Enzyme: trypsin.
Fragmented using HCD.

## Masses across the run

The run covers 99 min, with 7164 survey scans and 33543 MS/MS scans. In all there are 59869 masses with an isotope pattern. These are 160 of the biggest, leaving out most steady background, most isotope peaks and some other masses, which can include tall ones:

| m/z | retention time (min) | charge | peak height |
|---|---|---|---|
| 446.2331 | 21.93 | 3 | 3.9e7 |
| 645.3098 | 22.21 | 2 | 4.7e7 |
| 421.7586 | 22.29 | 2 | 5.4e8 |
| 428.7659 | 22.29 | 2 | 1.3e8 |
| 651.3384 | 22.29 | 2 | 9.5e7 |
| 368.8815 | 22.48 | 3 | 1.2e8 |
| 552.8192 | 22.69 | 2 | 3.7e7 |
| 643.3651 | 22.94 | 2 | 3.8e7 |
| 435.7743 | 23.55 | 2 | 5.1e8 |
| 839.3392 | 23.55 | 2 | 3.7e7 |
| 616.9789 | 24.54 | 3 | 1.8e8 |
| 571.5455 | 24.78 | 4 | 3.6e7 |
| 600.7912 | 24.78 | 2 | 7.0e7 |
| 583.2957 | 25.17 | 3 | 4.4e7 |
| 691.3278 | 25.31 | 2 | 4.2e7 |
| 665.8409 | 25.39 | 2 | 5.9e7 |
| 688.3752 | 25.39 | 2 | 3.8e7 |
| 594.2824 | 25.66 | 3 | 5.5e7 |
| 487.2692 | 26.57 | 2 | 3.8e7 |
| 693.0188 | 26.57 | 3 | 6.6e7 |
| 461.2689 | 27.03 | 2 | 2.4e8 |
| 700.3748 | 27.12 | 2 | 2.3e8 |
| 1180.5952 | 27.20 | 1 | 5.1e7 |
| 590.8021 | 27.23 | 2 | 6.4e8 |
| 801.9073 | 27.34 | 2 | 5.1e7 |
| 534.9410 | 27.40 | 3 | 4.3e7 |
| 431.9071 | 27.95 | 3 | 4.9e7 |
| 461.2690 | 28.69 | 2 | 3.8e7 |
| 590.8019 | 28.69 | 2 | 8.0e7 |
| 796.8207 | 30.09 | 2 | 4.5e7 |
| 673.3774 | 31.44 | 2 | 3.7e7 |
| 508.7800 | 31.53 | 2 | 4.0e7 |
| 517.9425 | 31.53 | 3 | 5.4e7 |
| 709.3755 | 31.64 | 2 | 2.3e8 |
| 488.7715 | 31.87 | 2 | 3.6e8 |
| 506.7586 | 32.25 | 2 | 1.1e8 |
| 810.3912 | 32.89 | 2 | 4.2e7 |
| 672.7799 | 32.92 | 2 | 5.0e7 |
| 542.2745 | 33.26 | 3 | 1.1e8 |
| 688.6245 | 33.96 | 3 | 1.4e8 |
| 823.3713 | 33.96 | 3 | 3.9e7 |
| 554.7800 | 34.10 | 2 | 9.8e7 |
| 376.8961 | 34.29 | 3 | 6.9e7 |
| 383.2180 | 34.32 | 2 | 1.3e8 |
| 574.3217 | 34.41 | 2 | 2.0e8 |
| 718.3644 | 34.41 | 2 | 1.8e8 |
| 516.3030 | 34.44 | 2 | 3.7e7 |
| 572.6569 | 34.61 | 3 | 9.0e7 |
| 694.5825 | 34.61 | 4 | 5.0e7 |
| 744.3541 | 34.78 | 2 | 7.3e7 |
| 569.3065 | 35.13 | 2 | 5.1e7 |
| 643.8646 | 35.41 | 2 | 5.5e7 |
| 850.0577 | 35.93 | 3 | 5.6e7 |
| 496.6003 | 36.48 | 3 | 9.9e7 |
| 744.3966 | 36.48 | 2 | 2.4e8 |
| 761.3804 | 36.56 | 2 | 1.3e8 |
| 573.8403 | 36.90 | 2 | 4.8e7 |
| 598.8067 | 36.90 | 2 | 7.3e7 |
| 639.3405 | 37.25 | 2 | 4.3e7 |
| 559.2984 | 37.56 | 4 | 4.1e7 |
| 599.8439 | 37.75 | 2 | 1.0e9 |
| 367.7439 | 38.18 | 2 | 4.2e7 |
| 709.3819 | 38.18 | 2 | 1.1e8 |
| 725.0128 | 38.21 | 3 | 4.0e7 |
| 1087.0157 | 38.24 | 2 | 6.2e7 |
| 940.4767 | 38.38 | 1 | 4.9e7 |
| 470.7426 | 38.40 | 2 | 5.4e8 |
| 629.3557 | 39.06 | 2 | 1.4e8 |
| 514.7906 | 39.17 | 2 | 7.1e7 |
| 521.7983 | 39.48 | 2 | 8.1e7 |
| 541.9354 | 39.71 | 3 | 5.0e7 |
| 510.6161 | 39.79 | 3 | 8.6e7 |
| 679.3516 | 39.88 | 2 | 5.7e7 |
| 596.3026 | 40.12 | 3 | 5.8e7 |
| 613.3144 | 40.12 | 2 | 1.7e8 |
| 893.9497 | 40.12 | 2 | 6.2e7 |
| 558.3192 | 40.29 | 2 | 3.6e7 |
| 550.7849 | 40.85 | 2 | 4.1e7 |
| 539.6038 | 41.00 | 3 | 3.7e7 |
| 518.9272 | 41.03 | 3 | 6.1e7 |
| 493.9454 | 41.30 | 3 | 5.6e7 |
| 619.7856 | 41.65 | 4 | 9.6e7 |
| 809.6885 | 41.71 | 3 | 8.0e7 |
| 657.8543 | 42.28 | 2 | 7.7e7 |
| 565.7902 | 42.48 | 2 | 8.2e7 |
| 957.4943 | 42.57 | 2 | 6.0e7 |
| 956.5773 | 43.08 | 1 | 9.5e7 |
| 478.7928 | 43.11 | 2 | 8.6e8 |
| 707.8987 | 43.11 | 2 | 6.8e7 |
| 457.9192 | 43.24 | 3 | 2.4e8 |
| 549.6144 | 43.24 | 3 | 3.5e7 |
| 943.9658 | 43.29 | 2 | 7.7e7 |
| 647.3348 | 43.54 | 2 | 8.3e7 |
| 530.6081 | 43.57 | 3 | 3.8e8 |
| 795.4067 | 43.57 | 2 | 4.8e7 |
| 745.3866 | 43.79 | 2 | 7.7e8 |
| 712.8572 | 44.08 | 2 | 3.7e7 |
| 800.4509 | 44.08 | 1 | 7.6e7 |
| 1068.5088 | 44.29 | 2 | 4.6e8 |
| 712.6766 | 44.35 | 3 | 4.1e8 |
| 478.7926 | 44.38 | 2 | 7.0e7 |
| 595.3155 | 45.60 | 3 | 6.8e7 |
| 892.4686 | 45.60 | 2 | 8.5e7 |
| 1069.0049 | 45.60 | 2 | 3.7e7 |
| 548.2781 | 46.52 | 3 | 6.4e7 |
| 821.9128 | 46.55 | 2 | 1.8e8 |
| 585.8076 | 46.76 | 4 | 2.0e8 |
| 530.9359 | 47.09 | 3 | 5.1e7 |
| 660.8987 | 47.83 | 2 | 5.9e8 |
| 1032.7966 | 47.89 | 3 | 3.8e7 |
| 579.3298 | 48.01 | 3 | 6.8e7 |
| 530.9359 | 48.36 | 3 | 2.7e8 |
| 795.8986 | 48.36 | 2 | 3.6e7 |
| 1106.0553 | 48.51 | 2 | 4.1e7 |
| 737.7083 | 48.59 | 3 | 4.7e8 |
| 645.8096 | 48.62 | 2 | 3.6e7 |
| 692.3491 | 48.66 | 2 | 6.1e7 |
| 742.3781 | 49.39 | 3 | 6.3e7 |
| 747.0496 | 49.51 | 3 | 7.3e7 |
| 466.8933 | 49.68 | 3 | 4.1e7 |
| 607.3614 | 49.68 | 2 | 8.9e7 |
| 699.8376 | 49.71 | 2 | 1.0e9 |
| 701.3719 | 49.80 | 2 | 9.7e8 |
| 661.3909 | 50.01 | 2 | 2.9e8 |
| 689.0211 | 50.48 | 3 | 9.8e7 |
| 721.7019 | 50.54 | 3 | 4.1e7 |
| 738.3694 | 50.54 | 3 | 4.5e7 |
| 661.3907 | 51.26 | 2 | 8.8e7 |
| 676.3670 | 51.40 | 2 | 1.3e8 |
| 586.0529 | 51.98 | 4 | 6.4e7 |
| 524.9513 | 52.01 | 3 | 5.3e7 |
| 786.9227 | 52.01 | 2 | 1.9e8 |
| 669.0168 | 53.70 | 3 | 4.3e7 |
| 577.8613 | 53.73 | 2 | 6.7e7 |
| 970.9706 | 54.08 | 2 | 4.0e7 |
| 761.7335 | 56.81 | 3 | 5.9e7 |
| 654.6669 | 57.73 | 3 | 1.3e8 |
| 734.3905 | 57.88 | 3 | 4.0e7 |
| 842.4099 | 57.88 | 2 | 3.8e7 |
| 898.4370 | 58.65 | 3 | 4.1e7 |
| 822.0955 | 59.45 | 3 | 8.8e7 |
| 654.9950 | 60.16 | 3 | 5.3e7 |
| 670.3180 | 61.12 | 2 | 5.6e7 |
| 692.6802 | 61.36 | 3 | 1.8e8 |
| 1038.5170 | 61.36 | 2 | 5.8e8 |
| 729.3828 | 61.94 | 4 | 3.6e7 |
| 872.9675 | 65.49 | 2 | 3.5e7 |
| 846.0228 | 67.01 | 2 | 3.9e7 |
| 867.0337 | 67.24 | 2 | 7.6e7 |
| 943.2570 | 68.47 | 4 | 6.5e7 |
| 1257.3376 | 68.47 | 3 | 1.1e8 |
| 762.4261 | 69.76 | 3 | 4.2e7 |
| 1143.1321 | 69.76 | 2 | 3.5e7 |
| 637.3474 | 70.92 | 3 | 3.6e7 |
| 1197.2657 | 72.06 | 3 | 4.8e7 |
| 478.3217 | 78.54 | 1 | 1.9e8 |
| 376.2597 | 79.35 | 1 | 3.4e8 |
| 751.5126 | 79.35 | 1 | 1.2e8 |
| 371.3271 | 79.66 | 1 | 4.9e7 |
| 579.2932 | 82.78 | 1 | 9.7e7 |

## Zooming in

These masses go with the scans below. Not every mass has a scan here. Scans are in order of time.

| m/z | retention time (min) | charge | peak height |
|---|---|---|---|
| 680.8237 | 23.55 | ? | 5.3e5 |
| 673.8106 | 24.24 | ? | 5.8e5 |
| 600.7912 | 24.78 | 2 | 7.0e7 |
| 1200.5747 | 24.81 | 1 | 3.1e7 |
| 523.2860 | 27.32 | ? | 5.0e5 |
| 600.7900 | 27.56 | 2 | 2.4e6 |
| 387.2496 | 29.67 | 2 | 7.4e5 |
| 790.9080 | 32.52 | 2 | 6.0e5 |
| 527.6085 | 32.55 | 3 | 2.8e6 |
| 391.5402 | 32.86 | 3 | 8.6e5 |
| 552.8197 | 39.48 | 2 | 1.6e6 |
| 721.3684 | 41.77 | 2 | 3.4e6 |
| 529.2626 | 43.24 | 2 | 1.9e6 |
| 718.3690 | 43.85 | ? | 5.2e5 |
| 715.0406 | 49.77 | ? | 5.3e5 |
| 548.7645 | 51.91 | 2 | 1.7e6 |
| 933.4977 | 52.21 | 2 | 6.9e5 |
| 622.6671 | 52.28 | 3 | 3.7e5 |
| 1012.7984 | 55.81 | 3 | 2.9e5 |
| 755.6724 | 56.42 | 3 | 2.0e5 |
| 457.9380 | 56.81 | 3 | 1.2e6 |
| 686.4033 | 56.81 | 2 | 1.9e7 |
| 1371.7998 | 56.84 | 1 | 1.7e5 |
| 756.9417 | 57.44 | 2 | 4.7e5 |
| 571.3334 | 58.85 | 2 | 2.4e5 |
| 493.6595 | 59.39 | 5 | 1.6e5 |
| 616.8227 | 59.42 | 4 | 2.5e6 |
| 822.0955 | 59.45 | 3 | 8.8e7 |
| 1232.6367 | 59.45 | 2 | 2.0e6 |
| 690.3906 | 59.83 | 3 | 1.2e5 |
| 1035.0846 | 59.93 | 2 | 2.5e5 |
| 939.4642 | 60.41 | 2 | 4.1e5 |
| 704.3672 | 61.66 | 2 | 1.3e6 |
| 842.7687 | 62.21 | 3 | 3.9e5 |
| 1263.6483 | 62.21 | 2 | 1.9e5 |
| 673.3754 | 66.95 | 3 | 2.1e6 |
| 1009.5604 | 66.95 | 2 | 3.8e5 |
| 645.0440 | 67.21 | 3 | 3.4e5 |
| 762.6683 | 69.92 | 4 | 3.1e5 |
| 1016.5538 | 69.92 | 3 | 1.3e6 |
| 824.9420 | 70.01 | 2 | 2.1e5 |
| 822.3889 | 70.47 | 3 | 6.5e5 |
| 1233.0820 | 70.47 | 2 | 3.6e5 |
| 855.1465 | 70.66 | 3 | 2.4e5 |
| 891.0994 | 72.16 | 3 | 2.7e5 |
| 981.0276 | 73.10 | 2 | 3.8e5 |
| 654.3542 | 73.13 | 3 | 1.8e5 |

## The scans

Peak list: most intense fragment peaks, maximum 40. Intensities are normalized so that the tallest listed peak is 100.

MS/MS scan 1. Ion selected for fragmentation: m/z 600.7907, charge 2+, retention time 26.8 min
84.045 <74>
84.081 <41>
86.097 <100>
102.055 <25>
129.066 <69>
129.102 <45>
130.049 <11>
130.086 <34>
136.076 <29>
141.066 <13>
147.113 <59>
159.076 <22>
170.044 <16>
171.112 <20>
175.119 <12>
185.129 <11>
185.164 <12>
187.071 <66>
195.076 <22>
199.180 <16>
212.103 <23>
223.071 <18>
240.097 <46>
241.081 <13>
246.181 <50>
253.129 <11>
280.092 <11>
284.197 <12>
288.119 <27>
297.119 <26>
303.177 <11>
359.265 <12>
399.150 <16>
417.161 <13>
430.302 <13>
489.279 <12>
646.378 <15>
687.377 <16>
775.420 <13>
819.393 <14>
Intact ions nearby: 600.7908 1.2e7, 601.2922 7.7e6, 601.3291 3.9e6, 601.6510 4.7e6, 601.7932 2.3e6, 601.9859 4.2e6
Labelled peaks:
147.113: y1
246.181: y2
359.265: y3
430.302: y4
646.378: y6
775.420: y7
240.097: b2
297.119: b3
129.102: y1-H2O
130.086: y1-NH3
223.071: b2-NH3
280.092: b3-NH3
84.045: a1
212.103: a2
159.076: internal GE-CO
185.129: internal AI
187.071: internal GE
284.197: internal AIV
288.119: internal TDA
417.161: internal GEET
84.081: imm K-NH3
86.097: imm L/I
102.055: imm E
Ranking:
  [-17.0265]-QQGEETDAIVK: 0.99

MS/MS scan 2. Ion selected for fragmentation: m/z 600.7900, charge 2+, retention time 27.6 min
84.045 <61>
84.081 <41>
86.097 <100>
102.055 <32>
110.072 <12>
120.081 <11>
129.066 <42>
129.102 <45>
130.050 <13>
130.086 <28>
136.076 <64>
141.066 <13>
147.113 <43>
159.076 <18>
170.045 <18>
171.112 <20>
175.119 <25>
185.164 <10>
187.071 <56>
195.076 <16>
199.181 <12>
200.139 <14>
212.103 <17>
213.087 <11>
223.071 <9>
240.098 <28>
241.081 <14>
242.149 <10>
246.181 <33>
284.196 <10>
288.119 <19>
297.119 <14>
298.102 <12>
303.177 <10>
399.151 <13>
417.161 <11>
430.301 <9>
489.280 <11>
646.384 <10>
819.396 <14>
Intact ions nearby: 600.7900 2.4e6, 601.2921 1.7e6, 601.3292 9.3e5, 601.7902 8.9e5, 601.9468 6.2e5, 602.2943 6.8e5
The same precursor as scan 1. Shared peaks include that scan's b2, b3, y1, y2 and y4.
Labelled peaks:
147.113: y1
246.181: y2
430.301: y4
240.098: b2
297.119: b3
129.102: y1-H2O
130.086: y1-NH3
223.071: b2-NH3
84.045: a1
212.103: a2
284.196: internal AIV
288.119: internal TDA
417.161: internal GEET
84.081: imm K-NH3
86.097: imm L/I
102.055: imm E
Ranking:
  [-17.0265]-QQGEETDAIVK: 0.99

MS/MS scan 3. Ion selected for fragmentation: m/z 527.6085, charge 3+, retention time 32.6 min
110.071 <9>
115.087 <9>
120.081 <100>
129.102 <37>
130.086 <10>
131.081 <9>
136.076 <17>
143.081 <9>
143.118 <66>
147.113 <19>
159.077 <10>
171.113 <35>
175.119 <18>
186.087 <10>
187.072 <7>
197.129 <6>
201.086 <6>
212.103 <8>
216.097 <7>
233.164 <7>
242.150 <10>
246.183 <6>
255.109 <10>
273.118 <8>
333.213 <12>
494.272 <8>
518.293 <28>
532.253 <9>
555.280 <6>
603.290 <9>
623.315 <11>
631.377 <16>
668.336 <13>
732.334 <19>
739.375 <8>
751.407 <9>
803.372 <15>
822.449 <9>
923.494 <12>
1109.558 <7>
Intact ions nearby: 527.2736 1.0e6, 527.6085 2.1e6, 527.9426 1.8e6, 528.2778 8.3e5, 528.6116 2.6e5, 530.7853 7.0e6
Labelled peaks:
147.113: y1
246.183: y2
333.213: y3
518.293: y5
631.377: y6
532.253: b4
603.290: b5
732.334: b6
803.372: b7
129.102: y1-H2O
130.086: y1-NH3
668.336: b6-CH4SO
739.375: b7-CH4SO
255.109: internal GQS-H2O
273.118: internal GQS
120.081: imm F
Ranking:
  M[+15.9949]REVAEAFLGQSVK: 0.99

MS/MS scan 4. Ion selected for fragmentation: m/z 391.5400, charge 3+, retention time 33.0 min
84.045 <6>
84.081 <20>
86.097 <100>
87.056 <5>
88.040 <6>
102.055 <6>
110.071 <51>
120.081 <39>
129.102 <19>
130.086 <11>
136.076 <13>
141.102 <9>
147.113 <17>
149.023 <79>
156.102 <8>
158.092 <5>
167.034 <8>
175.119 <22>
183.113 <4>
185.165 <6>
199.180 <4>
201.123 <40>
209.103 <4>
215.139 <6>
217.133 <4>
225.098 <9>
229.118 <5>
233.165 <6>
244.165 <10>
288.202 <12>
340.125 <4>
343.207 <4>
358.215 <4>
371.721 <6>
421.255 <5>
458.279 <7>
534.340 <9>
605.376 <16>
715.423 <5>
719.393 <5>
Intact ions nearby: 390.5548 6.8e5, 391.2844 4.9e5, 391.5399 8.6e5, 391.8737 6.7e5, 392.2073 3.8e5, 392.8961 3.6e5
Labelled peaks:
175.119: y1
421.255: y3
534.340: y4
605.376: y5
371.721: y6^2
229.118: b2
158.092: y1-NH3
88.040: a1
201.123: a2
209.103: internal HA
225.098: internal SH
340.125: internal DSH
86.097: imm L/I
110.071: imm H
120.081: imm F
Ranking:
  DIDSHALFVR: 0.99

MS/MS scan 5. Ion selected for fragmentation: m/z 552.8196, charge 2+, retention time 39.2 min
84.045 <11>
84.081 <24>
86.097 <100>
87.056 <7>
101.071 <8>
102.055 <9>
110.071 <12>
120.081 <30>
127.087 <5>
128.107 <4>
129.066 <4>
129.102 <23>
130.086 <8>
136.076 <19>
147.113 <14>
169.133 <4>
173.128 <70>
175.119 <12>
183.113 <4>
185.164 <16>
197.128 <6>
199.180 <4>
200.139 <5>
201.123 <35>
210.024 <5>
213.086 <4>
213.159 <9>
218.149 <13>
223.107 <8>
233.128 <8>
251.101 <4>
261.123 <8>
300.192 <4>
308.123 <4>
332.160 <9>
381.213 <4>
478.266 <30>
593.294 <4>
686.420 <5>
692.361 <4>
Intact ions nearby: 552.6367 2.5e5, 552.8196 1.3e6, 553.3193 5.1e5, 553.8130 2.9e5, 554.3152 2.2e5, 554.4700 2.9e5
Labelled peaks:
147.113: y1
218.149: y2
381.213: y3
478.266: y4
593.294: y5
692.361: y6
201.123: b2
300.192: b3
129.102: y1-H2O
130.086: y1-NH3
200.139: y2-H2O
183.113: b2-H2O
173.128: a2
185.164: internal IV-CO
213.086: internal DP
213.159: internal IV
233.128: internal PY-CO
261.123: internal PY
332.160: internal PYA
84.081: imm K-NH3
86.097: imm L/I
136.076: imm Y
Ranking:
  SIVLVDPYAK: 0.99

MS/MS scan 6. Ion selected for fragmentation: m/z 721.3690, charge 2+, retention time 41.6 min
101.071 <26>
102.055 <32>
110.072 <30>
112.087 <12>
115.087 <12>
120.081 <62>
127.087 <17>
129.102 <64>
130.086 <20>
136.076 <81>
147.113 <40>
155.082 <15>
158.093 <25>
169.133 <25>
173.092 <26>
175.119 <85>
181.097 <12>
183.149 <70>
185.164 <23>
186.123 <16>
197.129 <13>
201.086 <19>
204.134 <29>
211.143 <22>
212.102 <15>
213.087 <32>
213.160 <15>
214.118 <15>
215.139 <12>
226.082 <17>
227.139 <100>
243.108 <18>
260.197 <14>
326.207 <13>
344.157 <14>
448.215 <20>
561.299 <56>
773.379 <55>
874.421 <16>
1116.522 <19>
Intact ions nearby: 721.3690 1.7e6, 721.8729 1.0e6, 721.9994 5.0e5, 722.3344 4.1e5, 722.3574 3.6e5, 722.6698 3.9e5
Labelled peaks:
175.119: y1
448.215: y4
561.299: y5
773.379: y7
874.421: y8
1116.522: y10
227.139: b2
326.207: b3
158.093: y1-NH3
344.157: y3-NH3
101.071: imm Q
102.055: imm E
112.087: imm R-NH3
Ranking:
  [+42.0106]-ALVNQTPDISGER: 0.99

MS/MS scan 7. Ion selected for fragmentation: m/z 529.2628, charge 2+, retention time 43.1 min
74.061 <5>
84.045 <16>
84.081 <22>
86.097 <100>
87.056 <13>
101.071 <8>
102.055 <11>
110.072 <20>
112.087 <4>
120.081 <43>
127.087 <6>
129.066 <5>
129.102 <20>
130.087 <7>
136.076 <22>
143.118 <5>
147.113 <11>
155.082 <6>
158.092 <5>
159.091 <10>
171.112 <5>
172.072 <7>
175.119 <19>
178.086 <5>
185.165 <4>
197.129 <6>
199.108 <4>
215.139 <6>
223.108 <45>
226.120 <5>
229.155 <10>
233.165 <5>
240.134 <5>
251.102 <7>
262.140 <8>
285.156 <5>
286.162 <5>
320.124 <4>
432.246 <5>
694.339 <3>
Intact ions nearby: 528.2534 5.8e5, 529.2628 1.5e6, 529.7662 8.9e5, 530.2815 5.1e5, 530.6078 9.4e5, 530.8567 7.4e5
Labelled peaks:
147.113: y1
262.140: y2
432.246: y4
694.339: y6
251.102: b2
129.102: y1-H2O
130.087: y1-NH3
223.108: a2
143.118: internal GL-CO
171.112: internal GL
320.124: internal FDG
84.081: imm K-NH3
86.097: imm L/I
120.081: imm F
136.076: imm Y
Ranking:
  SYLFDGLDK: 0.75

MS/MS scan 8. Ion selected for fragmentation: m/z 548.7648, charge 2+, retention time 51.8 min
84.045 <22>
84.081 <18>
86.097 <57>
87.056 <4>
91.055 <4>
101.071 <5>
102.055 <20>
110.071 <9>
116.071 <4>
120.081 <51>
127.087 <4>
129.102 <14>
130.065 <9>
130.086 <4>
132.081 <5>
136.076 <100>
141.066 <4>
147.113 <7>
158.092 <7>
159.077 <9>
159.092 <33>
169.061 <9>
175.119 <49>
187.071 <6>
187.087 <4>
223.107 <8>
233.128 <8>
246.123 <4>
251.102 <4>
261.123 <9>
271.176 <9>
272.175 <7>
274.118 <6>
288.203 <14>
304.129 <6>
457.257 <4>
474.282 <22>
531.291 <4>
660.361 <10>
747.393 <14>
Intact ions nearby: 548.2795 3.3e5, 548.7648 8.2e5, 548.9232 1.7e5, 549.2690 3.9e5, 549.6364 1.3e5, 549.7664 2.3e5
Labelled peaks:
175.119: y1
288.203: y2
474.282: y3
660.361: y4
747.393: y5
187.071: b2
158.092: y1-NH3
271.176: y2-NH3
457.257: y3-NH3
169.061: b2-H2O
102.055: a1
159.077: a2
223.107: internal YS-CO
246.123: internal SW-CO
251.102: internal YS
274.118: internal SW
84.045: imm E-H2O
86.097: imm L/I
136.076: imm Y
159.092: imm W
Ranking:
  EGYSWWIR: 0.99

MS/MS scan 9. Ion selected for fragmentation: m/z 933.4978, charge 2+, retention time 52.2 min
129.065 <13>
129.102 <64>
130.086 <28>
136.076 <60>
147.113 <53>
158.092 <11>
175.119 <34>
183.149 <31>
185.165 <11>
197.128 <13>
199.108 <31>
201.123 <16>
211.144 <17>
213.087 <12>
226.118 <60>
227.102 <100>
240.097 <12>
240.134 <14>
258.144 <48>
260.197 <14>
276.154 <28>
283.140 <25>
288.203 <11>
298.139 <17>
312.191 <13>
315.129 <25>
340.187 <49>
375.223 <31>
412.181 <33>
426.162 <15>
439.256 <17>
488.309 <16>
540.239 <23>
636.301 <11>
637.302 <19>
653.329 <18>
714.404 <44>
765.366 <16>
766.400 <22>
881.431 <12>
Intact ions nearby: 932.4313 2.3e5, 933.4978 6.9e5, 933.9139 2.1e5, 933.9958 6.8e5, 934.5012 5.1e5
Labelled peaks:
147.113: y1
276.154: y2
375.223: y3
488.309: y4
714.404: y6
211.144: b2
653.329: b6
766.400: b7
129.102: y1-H2O
130.086: y1-NH3
258.144: y2-H2O
636.301: b6-NH3
183.149: a2
283.140: internal PQG
298.139: internal APE
315.129: internal QGE
340.187: internal PEI
412.181: internal PQGE
439.256: internal PEIV
540.239: internal PQGEQ
Ranking:
  LPQGEQLLDSAPEIVEK: 0.99

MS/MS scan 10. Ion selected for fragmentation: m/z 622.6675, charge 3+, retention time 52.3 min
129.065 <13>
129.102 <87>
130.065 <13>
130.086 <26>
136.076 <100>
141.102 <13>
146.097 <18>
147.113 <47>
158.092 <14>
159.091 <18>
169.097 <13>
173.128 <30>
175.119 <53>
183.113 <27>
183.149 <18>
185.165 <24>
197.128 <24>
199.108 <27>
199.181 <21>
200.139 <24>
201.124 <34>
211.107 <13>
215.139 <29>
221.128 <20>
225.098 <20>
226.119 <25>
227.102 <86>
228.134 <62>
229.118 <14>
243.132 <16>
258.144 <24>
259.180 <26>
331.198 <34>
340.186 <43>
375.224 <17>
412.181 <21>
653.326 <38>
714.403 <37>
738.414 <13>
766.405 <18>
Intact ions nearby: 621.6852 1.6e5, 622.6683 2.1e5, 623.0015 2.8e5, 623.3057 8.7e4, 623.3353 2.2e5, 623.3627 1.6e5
The same neutral mass as scan 9, in a different charge state and at about the same time. Recurring here: that scan's b6, b7, y1, y3 and y6.
Labelled peaks:
147.113: y1
375.224: y3
714.403: y6
653.326: b6
766.405: b7
129.102: y1-H2O
130.086: y1-NH3
258.144: y2-H2O
183.149: a2
738.414: a7
Ranking:
  LPQGEQLLDSAPEIVEK: 0.90

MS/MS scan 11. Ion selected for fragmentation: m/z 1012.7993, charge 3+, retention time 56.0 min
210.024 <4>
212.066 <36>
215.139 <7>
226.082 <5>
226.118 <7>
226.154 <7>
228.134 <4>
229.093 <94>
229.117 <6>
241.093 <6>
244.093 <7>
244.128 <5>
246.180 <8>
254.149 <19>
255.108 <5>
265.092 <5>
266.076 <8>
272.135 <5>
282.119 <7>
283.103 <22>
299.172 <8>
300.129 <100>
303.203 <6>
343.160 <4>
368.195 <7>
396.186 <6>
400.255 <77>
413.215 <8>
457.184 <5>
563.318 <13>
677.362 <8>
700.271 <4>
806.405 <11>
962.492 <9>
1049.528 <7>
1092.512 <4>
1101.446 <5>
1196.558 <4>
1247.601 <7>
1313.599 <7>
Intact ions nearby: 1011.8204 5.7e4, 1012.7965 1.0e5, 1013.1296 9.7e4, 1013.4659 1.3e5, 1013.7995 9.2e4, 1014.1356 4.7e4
Labelled peaks:
246.180: y2
303.203: y3
400.255: y4
563.318: y5
677.362: y6
806.405: y7
229.093: b2
300.129: b3
413.215: b4
212.066: b2-NH3
282.119: b3-H2O
283.103: b3-NH3
396.186: b4-NH3
272.135: a3
226.082: internal NE-H2O
228.134: internal NI
229.117: internal ID
244.093: internal NE
254.149: internal PGV
299.172: internal NAI
457.184: internal GHFD
Ranking:
  NNAIVC[+57.0215]NIGHFDNEIDM[+15.9949]SGLENYPGVK: 0.90

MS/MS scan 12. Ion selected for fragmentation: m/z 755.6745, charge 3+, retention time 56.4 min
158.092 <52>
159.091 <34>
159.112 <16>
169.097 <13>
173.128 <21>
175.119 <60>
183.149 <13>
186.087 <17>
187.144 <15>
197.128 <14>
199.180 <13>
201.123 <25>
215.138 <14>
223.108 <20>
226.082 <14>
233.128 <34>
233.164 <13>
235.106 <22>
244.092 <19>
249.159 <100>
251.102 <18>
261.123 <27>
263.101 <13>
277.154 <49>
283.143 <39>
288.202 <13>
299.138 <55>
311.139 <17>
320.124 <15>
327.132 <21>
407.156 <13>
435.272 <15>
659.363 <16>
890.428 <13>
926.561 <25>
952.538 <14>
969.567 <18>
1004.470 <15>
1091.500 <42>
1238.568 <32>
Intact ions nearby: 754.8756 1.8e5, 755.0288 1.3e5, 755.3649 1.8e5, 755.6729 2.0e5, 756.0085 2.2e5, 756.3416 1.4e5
Labelled peaks:
175.119: y1
288.202: y2
435.272: y3
659.363: y5
890.428: y7
1004.470: y8
1091.500: y9
1238.568: y10
277.154: b2
158.092: y1-NH3
249.159: a2
223.108: internal YS-CO
235.106: internal FS
251.102: internal YS
283.143: internal YF-CO
299.138: internal YY-CO
311.139: internal YF
327.132: internal YY
Ranking:
  IYYYSSSYFSNC[+57.0215]ASHFIR: 0.99

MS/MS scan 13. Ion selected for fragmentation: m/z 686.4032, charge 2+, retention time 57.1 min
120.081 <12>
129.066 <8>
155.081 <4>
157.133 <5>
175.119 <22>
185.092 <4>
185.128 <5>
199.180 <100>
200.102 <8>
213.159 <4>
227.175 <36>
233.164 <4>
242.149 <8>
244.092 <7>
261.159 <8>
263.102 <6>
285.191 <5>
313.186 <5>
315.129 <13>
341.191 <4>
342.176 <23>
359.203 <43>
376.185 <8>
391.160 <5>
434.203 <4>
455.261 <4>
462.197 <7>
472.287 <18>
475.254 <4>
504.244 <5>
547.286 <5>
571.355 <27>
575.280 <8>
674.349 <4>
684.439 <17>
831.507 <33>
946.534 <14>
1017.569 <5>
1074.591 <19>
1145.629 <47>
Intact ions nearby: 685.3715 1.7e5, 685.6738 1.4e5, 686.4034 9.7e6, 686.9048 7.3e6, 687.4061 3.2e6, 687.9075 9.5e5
Labelled peaks:
175.119: y1
359.203: y3
472.287: y4
571.355: y5
684.439: y6
831.507: y7
946.534: y8
1017.569: y9
1074.591: y10
1145.629: y11
227.175: b2
341.191: y3-H2O
342.176: y3-NH3
455.261: y4-NH3
199.180: a2
129.066: internal AG
157.133: internal IA-CO
185.092: internal PS
185.128: internal IA
200.102: internal AGA
213.159: internal IV
233.164: internal FI-CO
242.149: internal IAG
244.092: internal GAD
261.159: internal FI
263.102: internal DF
313.186: internal IAGA
315.129: internal AGAD
376.185: internal DFI
391.160: internal GADF
475.254: internal DFIV
120.081: imm F
Ranking:
  IIAGADFIVIPSR: 0.99

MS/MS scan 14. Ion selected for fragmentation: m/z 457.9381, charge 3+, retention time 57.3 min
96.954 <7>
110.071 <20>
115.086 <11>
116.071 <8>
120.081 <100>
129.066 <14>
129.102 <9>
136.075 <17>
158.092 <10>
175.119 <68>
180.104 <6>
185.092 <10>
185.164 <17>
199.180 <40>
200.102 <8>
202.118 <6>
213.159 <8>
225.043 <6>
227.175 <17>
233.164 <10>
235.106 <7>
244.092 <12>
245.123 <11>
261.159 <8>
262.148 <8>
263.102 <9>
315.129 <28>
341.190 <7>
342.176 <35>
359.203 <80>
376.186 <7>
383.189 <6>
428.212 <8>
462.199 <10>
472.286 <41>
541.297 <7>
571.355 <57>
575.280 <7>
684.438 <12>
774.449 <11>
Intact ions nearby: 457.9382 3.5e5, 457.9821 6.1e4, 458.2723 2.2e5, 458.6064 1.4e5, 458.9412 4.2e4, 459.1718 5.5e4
The same neutral mass as scan 13, in a different charge state and at about the same time. Recurring here: scan 13's b2, y1, y3, y4, y5 and y6.
Labelled peaks:
175.119: y1
262.148: y2
359.203: y3
180.104: y3^2
472.286: y4
571.355: y5
684.438: y6
227.175: b2
541.297: b6
158.092: y1-NH3
245.123: y2-NH3
341.190: y3-H2O
342.176: y3-NH3
199.180: a2
129.066: internal AG
185.092: internal PS
185.164: internal IV-CO
200.102: internal AGA
213.159: internal IV
233.164: internal FI-CO
235.106: internal DF-CO
244.092: internal GAD
261.159: internal FI
263.102: internal DF
315.129: internal AGAD
376.186: internal DFI
120.081: imm F
Ranking:
  IIAGADFIVIPSR: 0.99

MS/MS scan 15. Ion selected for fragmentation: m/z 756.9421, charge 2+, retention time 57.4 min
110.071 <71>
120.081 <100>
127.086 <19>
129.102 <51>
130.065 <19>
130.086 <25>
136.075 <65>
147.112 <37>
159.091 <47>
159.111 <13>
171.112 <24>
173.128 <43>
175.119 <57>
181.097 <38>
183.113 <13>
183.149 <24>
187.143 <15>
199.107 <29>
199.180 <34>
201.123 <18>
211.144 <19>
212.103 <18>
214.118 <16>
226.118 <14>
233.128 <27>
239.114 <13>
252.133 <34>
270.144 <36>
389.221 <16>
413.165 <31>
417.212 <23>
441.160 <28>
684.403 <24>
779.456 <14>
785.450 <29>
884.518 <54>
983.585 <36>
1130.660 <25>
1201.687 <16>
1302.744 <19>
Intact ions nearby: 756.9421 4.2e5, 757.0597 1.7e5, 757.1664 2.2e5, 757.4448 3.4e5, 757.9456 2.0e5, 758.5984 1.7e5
Labelled peaks:
175.119: y1
684.403: y6
785.450: y7
884.518: y8
983.585: y9
1130.660: y10
1201.687: y11
1302.744: y12
211.144: b2
183.149: a2
252.133: internal PTA-H2O
270.144: internal PTA
417.212: internal PTAF
120.081: imm F
Ranking:
  IPTAFVVTPELVAR: 0.99

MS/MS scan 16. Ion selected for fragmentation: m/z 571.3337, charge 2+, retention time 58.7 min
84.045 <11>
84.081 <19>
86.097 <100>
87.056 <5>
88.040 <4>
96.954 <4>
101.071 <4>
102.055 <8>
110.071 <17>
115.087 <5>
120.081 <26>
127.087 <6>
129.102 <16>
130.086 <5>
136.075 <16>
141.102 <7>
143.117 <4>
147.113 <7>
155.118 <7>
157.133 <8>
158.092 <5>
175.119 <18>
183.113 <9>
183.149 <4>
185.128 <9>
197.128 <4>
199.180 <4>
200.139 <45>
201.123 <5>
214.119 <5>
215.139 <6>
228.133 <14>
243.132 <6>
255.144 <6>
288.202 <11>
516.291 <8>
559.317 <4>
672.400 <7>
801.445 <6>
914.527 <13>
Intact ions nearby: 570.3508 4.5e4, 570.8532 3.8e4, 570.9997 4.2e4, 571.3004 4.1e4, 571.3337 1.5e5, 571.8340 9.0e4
Labelled peaks:
175.119: y1
288.202: y2
559.317: y5
672.400: y6
801.445: y7
914.527: y8
228.133: b2
158.092: y1-NH3
87.056: a1
200.139: a2
157.133: internal LA-CO
185.128: internal LA
215.139: internal LE-CO
243.132: internal LE
84.045: imm E-H2O
86.097: imm L/I
102.055: imm E
Ranking:
  NILELAAEIR: 0.99

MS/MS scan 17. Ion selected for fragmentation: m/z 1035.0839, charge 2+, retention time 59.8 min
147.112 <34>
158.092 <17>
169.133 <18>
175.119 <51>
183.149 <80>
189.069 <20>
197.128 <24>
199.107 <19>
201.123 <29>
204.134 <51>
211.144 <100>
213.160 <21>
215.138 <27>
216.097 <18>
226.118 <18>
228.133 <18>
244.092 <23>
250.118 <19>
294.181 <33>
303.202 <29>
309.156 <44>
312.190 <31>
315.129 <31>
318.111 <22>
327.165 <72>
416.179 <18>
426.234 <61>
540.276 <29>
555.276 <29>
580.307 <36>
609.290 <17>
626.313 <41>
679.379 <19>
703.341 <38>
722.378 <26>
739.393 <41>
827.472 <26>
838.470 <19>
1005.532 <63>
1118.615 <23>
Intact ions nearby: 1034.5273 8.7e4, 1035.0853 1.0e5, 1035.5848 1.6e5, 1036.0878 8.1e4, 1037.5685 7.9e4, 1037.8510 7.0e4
Labelled peaks:
147.112: y1
204.134: y2
303.202: y3
580.307: y5
679.379: y6
1005.532: y9
1118.615: y10
211.144: b2
739.393: b7
722.378: b7-NH3
183.149: a2
294.181: internal PLT-H2O
309.156: internal PTQ-H2O
312.190: internal PLT
315.129: internal NEA
327.165: internal PTQ
416.179: internal TNEA
426.234: internal PLTN
540.276: internal PTQVN
555.276: internal PLTNE
626.313: internal PLTNEA
703.341: internal PTQVNY
Ranking:
  LPLTNEAIVIPTQVNYVGK: 0.95

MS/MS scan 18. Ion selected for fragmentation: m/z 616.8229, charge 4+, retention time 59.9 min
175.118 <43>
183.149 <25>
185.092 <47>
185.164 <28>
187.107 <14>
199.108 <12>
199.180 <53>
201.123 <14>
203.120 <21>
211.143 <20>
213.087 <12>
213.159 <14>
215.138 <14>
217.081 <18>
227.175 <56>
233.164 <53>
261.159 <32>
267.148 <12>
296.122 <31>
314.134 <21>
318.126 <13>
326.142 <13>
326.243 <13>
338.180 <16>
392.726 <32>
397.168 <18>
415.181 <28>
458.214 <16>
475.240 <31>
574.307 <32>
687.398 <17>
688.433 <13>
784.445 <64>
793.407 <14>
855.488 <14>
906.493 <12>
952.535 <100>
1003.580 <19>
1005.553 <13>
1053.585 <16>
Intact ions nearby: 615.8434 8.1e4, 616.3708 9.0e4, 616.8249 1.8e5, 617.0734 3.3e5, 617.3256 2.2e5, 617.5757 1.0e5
Labelled peaks:
175.118: y1
338.180: y2
475.240: y3
574.307: y4
687.398: y5
784.445: y6
392.726: y6^2
855.488: y7
952.535: y8
1053.585: y9
261.159: b2
458.214: y3-NH3
233.164: a2
183.149: internal LP-CO
185.092: internal PS
185.164: internal LV-CO
199.108: internal TP
211.143: internal LP
213.159: internal LV
217.081: internal SE
296.122: internal PSE-H2O
314.134: internal PSE
318.126: internal SET
415.181: internal PSET
Ranking:
  IFFANQTYLPSETPAPLVHYR: 0.99

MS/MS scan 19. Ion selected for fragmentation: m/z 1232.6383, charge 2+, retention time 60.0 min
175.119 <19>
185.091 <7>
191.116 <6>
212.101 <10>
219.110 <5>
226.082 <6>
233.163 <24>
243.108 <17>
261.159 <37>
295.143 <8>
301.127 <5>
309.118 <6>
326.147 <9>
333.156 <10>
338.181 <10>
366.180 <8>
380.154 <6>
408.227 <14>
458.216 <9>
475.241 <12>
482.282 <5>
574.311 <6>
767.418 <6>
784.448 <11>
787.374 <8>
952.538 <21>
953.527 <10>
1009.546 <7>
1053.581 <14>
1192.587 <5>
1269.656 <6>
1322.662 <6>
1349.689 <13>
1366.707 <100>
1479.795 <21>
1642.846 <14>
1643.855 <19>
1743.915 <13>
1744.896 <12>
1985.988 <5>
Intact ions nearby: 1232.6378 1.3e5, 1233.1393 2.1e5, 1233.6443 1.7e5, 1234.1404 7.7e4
Same neutral mass as scan 18, at another charge and at about the same time. The peaks in common include that scan's b2, y1, y2, y3, y4, y6, y8 and y9.
Labelled peaks:
175.119: y1
338.181: y2
475.241: y3
574.311: y4
784.448: y6
952.538: y8
1053.581: y9
1269.656: y11
1366.707: y12
1479.795: y13
1642.846: y14
1743.915: y15
1985.988: y17
261.159: b2
408.227: b3
458.216: y3-NH3
767.418: y6-NH3
1349.689: y12-NH3
233.163: a2
185.091: internal PS
191.116: internal FA-CO
219.110: internal FA
243.108: internal NQ
295.143: internal FF
301.127: internal HY
333.156: internal FAN
366.180: internal FFA
1643.855: y14+i
Ranking:
  IFFANQTYLPSETPAPLVHYR: 0.99

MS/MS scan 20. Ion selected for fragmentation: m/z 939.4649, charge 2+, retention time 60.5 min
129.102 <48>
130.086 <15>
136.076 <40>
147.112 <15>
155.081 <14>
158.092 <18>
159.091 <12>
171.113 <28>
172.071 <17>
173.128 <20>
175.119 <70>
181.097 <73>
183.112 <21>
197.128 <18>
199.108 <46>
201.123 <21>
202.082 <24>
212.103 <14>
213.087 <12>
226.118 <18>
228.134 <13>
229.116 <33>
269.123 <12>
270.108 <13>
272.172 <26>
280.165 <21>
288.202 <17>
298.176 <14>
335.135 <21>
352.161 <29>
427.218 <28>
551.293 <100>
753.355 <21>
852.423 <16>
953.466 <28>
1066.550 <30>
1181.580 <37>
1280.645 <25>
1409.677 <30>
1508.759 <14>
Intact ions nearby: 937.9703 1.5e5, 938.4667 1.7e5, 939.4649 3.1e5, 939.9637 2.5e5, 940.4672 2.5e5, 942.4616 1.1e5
Labelled peaks:
175.119: y1
551.293: y5
753.355: y7
852.423: y8
953.466: y9
1066.550: y10
1181.580: y11
1280.645: y12
1409.677: y13
1508.759: y14
172.071: b2
269.123: b3
158.092: y1-NH3
352.161: b4-H2O
171.113: internal PT-CO
173.128: internal TV-CO
181.097: internal PT-H2O
183.112: internal TV-H2O
199.108: internal PT
201.123: internal TV
212.103: internal NP
229.116: internal VE
280.165: internal PTV-H2O
298.176: internal PTV
427.218: internal PTVE
Ranking:
  GNPTVEVDITVSDGTFAR: 0.99

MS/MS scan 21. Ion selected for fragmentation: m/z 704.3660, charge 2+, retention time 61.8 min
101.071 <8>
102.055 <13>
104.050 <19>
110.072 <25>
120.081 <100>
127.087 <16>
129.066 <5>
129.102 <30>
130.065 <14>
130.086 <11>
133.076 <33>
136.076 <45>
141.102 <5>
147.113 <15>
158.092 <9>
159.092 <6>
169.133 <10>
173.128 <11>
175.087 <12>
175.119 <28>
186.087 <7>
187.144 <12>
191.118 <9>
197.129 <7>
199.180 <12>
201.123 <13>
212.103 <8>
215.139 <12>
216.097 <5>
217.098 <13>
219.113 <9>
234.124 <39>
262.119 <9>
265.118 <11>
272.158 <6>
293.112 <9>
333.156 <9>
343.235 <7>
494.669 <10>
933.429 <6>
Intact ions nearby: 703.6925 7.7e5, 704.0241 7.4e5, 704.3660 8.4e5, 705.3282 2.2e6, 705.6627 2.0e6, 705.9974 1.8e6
Labelled peaks:
147.113: y1
219.113: b2
333.156: b3
129.102: y1-H2O
130.086: y1-NH3
191.118: a2
101.071: imm Q
120.081: imm F
Ranking:
  FANALLDAVQSMK: 0.90

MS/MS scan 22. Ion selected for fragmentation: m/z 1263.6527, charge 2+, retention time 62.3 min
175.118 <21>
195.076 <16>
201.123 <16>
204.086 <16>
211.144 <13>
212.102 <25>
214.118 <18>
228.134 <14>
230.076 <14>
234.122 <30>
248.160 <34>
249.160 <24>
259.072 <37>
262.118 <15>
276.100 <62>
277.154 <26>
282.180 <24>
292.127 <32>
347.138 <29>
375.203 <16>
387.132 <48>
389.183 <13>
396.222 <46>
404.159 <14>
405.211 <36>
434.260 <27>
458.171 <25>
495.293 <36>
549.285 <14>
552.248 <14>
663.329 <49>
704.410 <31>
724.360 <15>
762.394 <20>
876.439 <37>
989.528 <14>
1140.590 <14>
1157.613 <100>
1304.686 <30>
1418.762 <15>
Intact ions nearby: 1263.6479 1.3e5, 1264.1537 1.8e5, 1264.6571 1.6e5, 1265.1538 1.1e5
Labelled peaks:
248.160: y2
434.260: y4
549.285: y5
663.329: y6
762.394: y7
876.439: y8
989.528: y9
1157.613: y11
1304.686: y12
277.154: b2
405.211: b3
552.248: b4
1140.590: y11-NH3
249.160: a2
201.123: internal VT
214.118: internal NV
228.134: internal IN
230.076: internal ND
276.100: internal QM[+15.9949]
282.180: internal PAI
292.127: internal YQ
347.138: internal M[+15.9949]QA
396.222: internal PAIN
404.159: internal QM[+15.9949]Q
495.293: internal PAINV
Ranking:
  LYQM[+15.9949]QASGTLLFPAINVNDSVTK: 0.99

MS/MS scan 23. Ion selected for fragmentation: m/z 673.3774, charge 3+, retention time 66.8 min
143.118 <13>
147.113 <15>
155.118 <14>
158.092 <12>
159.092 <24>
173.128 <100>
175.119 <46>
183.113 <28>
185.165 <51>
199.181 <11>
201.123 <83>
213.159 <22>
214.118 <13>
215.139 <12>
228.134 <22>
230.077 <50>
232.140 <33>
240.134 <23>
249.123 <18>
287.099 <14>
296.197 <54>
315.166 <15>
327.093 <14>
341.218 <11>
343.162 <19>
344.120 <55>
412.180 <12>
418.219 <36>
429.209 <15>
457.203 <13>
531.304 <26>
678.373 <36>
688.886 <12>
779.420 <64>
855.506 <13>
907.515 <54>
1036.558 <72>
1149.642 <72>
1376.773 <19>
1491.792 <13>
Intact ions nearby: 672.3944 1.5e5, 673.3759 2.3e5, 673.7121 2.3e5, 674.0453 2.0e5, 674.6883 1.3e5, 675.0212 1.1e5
Labelled peaks:
175.119: y1
232.140: y2
418.219: y3
531.304: y4
678.373: y5
779.420: y6
907.515: y7
1036.558: y8
1149.642: y9
1376.773: y12
688.886: y12^2
1491.792: y13
201.123: b2
158.092: y1-NH3
183.113: b2-H2O
296.197: b3-H2O
173.128: a2
185.165: internal LV-CO
213.159: internal LV
214.118: internal VN
228.134: internal GGI
230.077: internal ND
249.123: internal TF
287.099: internal NDG
341.218: internal GGII
343.162: internal DGGI
344.120: internal NDGG
159.092: imm W
Ranking:
  LSLVNDGGIIEKTFLWGR: 0.99

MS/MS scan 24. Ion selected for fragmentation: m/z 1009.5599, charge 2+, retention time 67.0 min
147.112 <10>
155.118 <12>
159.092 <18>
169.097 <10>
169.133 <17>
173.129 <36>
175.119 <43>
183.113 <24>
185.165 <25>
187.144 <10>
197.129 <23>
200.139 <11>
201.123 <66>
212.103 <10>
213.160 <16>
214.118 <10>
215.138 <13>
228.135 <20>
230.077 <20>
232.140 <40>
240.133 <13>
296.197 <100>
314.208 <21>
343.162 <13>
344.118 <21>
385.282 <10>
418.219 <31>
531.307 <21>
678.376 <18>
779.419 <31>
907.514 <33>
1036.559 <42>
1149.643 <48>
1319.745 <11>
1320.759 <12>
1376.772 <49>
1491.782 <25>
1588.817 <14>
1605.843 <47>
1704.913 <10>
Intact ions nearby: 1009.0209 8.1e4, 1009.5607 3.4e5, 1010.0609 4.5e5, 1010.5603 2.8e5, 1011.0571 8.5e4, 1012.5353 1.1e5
The same neutral mass as scan 23, in a different charge state and at about the same time. Recurring here: scan 23's y4, y5, y6, y7, y8, y9, y12 and y13.
Labelled peaks:
175.119: y1
232.140: y2
418.219: y3
531.307: y4
678.376: y5
779.419: y6
907.514: y7
1036.559: y8
1149.643: y9
1319.745: y11
1376.772: y12
1491.782: y13
1605.843: y14
1704.913: y15
201.123: b2
314.208: b3
1588.817: y14-NH3
183.113: b2-H2O
296.197: b3-H2O
173.129: a2
185.165: internal LV-CO
213.160: internal LV
214.118: internal VN
228.135: internal GGI
230.077: internal ND
343.162: internal DGGI
344.118: internal NDGG
159.092: imm W
1320.759: y11+i
Ranking:
  LSLVNDGGIIEKTFLWGR: 0.99

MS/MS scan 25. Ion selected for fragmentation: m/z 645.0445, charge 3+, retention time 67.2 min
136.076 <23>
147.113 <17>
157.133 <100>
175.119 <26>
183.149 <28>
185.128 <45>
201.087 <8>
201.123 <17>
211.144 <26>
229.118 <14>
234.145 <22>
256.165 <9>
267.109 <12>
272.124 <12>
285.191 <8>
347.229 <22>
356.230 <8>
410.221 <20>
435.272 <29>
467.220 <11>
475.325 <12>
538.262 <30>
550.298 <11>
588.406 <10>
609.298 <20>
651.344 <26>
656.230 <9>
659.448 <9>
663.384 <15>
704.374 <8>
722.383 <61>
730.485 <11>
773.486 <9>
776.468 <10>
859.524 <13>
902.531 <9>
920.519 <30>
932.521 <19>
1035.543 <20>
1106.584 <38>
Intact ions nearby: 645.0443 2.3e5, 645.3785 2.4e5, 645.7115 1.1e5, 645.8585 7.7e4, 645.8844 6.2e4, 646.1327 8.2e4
Labelled peaks: none
Ranking: none found

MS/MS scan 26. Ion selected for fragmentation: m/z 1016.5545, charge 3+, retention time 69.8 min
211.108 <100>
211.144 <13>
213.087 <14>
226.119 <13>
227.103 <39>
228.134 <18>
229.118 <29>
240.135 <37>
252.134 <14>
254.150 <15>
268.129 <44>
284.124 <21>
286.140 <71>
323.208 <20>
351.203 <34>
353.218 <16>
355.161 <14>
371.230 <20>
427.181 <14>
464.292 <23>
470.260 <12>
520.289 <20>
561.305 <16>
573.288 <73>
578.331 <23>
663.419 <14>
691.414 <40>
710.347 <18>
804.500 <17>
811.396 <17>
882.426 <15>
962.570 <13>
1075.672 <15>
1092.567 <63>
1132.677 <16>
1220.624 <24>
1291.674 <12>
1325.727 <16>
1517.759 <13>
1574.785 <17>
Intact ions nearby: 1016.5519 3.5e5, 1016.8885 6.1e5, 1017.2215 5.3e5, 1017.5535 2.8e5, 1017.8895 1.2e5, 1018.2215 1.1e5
Labelled peaks:
573.288: y5
710.347: y6
811.396: y7
882.426: y8
1092.567: y10
1220.624: y12
1291.674: y13
1517.759: y15
1574.785: y16
229.118: b2
286.140: b3
211.108: b2-H2O
268.129: b3-H2O
211.144: internal LP
213.087: internal PD
226.119: internal GAP
227.103: internal PE
228.134: internal LN
252.134: internal PPG
254.150: internal PGV
284.124: internal GPE
351.203: internal PPGV
353.218: internal APLA
355.161: internal GPEA
427.181: internal PDVD
520.289: internal PLATH
578.331: internal PPGVLN
Ranking:
  EVGLPPGVLNILTGLGPEAGAPLATHPDVDK: 0.90

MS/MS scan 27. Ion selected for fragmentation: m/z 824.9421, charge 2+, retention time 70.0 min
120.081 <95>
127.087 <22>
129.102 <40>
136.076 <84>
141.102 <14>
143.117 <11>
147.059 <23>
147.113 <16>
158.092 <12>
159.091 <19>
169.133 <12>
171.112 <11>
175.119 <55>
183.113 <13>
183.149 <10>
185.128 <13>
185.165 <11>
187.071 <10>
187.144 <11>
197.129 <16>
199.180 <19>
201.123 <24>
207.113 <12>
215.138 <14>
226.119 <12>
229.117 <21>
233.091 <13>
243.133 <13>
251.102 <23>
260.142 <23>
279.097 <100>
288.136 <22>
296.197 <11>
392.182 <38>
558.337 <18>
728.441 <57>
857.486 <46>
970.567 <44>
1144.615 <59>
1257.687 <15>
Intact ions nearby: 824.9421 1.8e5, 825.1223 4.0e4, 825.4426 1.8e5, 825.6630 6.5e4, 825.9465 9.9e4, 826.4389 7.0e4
Labelled peaks:
175.119: y1
558.337: y5
728.441: y7
857.486: y8
970.567: y9
1144.615: y10
1257.687: y11
279.097: b2
392.182: b3
158.092: y1-NH3
251.102: a2
143.117: internal GL-CO
171.112: internal GL
185.128: internal LA
187.071: internal EG
201.123: internal DL-CO
215.138: internal LE-CO
229.117: internal DL
243.133: internal LE
260.142: internal LC[+71.0371]-CO
288.136: internal LC[+71.0371]
136.076: imm Y
Ranking:
  YDLLC[+71.0371]LEGLAQALR: 0.90

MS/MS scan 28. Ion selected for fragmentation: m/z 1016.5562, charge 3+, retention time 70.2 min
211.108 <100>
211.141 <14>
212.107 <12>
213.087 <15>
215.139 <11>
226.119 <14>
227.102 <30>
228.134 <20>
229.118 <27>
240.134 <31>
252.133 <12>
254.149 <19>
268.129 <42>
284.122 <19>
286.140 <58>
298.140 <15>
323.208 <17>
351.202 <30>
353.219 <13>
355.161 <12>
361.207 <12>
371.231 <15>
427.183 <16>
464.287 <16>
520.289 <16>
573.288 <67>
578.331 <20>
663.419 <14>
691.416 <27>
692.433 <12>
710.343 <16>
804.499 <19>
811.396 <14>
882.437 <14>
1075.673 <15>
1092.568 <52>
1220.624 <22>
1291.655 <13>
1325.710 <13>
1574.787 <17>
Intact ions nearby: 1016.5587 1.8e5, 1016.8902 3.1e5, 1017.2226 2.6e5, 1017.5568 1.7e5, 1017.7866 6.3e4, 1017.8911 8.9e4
The same precursor as scan 26 and at about the same time. Recurring here: scan 26's y5, y6, y7, y8, y10, y12, y13 and y16.
Labelled peaks:
361.207: y3
573.288: y5
710.343: y6
811.396: y7
882.437: y8
1092.568: y10
1220.624: y12
1291.655: y13
1574.787: y16
229.118: b2
286.140: b3
211.108: b2-H2O
268.129: b3-H2O
213.087: internal PD
215.139: internal LT
226.119: internal GAP
227.102: internal PE
228.134: internal LN
252.133: internal PPG
254.149: internal PGV
284.122: internal GPE
298.140: internal PEA
351.202: internal PPGV
353.219: internal APLA
355.161: internal GPEA
427.183: internal PDVD
464.287: internal PPGVL
520.289: internal PLATH
578.331: internal PPGVLN
Ranking:
  EVGLPPGVLNILTGLGPEAGAPLATHPDVDK: 0.90

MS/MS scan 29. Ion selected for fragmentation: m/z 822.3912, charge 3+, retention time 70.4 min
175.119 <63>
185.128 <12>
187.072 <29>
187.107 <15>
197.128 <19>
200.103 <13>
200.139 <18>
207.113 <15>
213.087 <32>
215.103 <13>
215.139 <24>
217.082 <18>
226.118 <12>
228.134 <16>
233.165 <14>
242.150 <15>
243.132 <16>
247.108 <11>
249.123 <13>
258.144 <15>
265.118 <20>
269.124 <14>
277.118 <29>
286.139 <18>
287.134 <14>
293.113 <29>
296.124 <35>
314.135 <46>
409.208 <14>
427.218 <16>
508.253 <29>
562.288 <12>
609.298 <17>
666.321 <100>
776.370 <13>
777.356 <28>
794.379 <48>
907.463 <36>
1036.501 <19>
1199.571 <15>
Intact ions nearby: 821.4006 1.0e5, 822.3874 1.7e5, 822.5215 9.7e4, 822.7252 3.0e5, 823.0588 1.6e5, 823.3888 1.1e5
Labelled peaks:
175.119: y1
226.118: y3^2
508.253: y4
609.298: y5
666.321: y6
794.379: y7
907.463: y8
1036.501: y9
1199.571: y10
185.128: b2
287.134: y2-NH3
776.370: y7-H2O
777.356: y7-NH3
197.128: internal TL-H2O
213.087: internal PD
215.139: internal TL
217.082: internal DT
242.150: internal LQ
243.132: internal EL
249.123: internal EF-CO
265.118: internal EY-CO
277.118: internal EF
293.113: internal EY
296.124: internal PDT-H2O
314.135: internal PDT
427.218: internal PDTL
Ranking:
  LAPDTLYSEFEYELQGTGFER: 0.99

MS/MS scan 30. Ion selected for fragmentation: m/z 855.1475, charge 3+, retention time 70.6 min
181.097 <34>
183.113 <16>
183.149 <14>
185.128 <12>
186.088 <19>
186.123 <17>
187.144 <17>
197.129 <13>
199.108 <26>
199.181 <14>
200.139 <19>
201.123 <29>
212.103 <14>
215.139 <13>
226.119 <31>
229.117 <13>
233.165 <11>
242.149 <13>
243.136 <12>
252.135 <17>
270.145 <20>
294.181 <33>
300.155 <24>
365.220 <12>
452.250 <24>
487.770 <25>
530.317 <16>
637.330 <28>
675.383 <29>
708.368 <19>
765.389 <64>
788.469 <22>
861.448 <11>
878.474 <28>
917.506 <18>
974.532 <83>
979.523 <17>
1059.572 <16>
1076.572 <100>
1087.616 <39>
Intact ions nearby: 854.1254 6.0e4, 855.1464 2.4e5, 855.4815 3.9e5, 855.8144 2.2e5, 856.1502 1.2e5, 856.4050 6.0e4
Labelled peaks:
294.181: y2
365.220: y3
183.113: y3^2
452.250: y4
637.330: y6
708.368: y7
765.389: y8
878.474: y9
979.523: y10
1076.572: y11
675.383: b6
788.469: b7
917.506: b8
974.532: b9
487.770: b9^2
1087.616: b10
861.448: y9-NH3
200.139: a2
181.097: internal PT-H2O
186.088: internal GQ
186.123: internal GK
187.144: internal TL-CO
197.129: internal TL-H2O
199.108: internal PT
201.123: internal IS
215.139: internal TL
242.149: internal LGA
243.136: internal LE
300.155: internal LEG
Ranking:
  [+57.0215]-LGKATFLEGIISSLPTLGAGQSAFK: 0.30
  LGK[+57.0215]ATFLEGIISSLPTLGAGQSAFK: 0.10
The fragments leave the site open.

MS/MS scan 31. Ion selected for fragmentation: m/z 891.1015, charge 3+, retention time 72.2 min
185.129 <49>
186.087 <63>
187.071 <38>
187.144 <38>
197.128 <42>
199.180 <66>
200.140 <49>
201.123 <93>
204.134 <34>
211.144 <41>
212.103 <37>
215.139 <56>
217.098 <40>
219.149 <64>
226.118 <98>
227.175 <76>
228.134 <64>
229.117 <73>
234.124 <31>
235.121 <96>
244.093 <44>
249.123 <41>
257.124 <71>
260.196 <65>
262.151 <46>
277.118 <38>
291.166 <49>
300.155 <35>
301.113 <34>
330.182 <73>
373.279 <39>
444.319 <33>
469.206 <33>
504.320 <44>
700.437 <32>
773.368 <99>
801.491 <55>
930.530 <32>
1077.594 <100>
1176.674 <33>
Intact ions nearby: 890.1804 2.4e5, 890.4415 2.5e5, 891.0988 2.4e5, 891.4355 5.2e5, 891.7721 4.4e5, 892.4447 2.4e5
Labelled peaks:
260.196: y2
373.279: y3
187.144: y3^2
444.319: y4
700.437: y7
801.491: y8
930.530: y9
1077.594: y10
1176.674: y11
217.098: b2-H2O
330.182: b3-H2O
244.093: internal DAG
257.124: internal ANA
300.155: internal LAD
301.113: internal DAN
Ranking:
  FSLADAGDGVDDANFVFETANAAILK: 0.90

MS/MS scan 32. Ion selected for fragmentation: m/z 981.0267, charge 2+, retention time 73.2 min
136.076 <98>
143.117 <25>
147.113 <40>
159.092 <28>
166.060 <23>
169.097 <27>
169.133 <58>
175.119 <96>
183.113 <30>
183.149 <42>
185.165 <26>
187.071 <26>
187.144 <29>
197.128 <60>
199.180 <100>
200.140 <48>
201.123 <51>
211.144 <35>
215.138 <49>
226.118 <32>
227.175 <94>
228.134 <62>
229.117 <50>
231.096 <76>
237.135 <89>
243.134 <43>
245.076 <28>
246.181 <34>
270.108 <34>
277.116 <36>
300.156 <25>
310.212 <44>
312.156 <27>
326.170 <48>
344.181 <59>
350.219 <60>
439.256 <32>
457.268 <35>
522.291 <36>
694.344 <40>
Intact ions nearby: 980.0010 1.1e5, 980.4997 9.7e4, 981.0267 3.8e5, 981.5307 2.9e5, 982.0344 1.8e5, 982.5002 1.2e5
Labelled peaks:
147.113: y1
246.181: y2
522.291: y4
694.344: y6
227.175: b2
457.268: b4
310.212: b3-H2O
439.256: b4-H2O
199.180: a2
326.170: internal LTE-H2O
344.181: internal LTE
Ranking:
  ILTELLDELNIGDFEVK: 0.90

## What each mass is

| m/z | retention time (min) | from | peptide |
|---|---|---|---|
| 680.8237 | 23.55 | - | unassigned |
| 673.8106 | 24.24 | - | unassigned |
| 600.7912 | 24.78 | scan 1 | [-17.0265]-QQGEETDAIVK |
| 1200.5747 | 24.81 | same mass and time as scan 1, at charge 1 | [-17.0265]-QQGEETDAIVK |
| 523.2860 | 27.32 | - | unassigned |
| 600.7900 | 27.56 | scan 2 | [-17.0265]-QQGEETDAIVK |
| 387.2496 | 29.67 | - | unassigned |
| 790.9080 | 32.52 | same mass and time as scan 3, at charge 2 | M[+15.9949]REVAEAFLGQSVK |
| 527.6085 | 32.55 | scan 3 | M[+15.9949]REVAEAFLGQSVK |
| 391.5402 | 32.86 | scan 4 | DIDSHALFVR |
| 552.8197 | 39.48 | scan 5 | SIVLVDPYAK |
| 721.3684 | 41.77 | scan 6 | [+42.0106]-ALVNQTPDISGER |
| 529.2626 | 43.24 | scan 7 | SYLFDGLDK (uncertain) |
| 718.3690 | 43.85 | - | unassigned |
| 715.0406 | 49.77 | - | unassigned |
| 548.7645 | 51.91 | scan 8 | EGYSWWIR |
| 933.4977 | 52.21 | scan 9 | LPQGEQLLDSAPEIVEK |
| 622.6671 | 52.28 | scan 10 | LPQGEQLLDSAPEIVEK |
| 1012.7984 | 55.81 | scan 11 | NNAIVC[+57.0215]NIGHFDNEIDM[+15.9949]SGLENYPGVK |
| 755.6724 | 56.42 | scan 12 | IYYYSSSYFSNC[+57.0215]ASHFIR |
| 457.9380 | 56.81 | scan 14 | IIAGADFIVIPSR |
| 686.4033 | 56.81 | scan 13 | IIAGADFIVIPSR |
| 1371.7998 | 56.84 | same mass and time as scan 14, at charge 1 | IIAGADFIVIPSR |
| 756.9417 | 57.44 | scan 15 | IPTAFVVTPELVAR |
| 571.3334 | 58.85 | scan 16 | NILELAAEIR |
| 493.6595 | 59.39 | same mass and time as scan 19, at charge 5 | IFFANQTYLPSETPAPLVHYR |
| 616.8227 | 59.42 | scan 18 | IFFANQTYLPSETPAPLVHYR |
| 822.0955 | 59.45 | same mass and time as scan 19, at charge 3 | IFFANQTYLPSETPAPLVHYR |
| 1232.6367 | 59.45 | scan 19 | IFFANQTYLPSETPAPLVHYR |
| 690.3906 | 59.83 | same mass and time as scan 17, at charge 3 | LPLTNEAIVIPTQVNYVGK |
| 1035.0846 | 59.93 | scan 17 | LPLTNEAIVIPTQVNYVGK |
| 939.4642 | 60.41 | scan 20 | GNPTVEVDITVSDGTFAR |
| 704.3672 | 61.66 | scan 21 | FANALLDAVQSMK |
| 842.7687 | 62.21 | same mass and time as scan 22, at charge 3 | LYQM[+15.9949]QASGTLLFPAINVNDSVTK |
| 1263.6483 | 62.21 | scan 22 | LYQM[+15.9949]QASGTLLFPAINVNDSVTK |
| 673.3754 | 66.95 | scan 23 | LSLVNDGGIIEKTFLWGR |
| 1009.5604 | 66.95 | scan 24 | LSLVNDGGIIEKTFLWGR |
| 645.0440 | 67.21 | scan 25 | unassigned |
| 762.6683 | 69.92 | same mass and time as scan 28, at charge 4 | EVGLPPGVLNILTGLGPEAGAPLATHPDVDK |
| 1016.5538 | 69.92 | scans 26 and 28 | EVGLPPGVLNILTGLGPEAGAPLATHPDVDK |
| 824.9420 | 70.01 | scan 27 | YDLLC[+71.0371]LEGLAQALR |
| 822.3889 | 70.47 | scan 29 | LAPDTLYSEFEYELQGTGFER |
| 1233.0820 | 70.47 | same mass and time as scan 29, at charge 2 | LAPDTLYSEFEYELQGTGFER |
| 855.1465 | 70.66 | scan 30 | [+57.0215]-LGKATFLEGIISSLPTLGAGQSAFK (only a guess) |
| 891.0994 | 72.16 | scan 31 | FSLADAGDGVDDANFVFETANAAILK |
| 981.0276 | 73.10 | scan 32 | ILTELLDELNIGDFEVK |
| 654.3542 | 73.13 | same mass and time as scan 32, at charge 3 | ILTELLDELNIGDFEVK |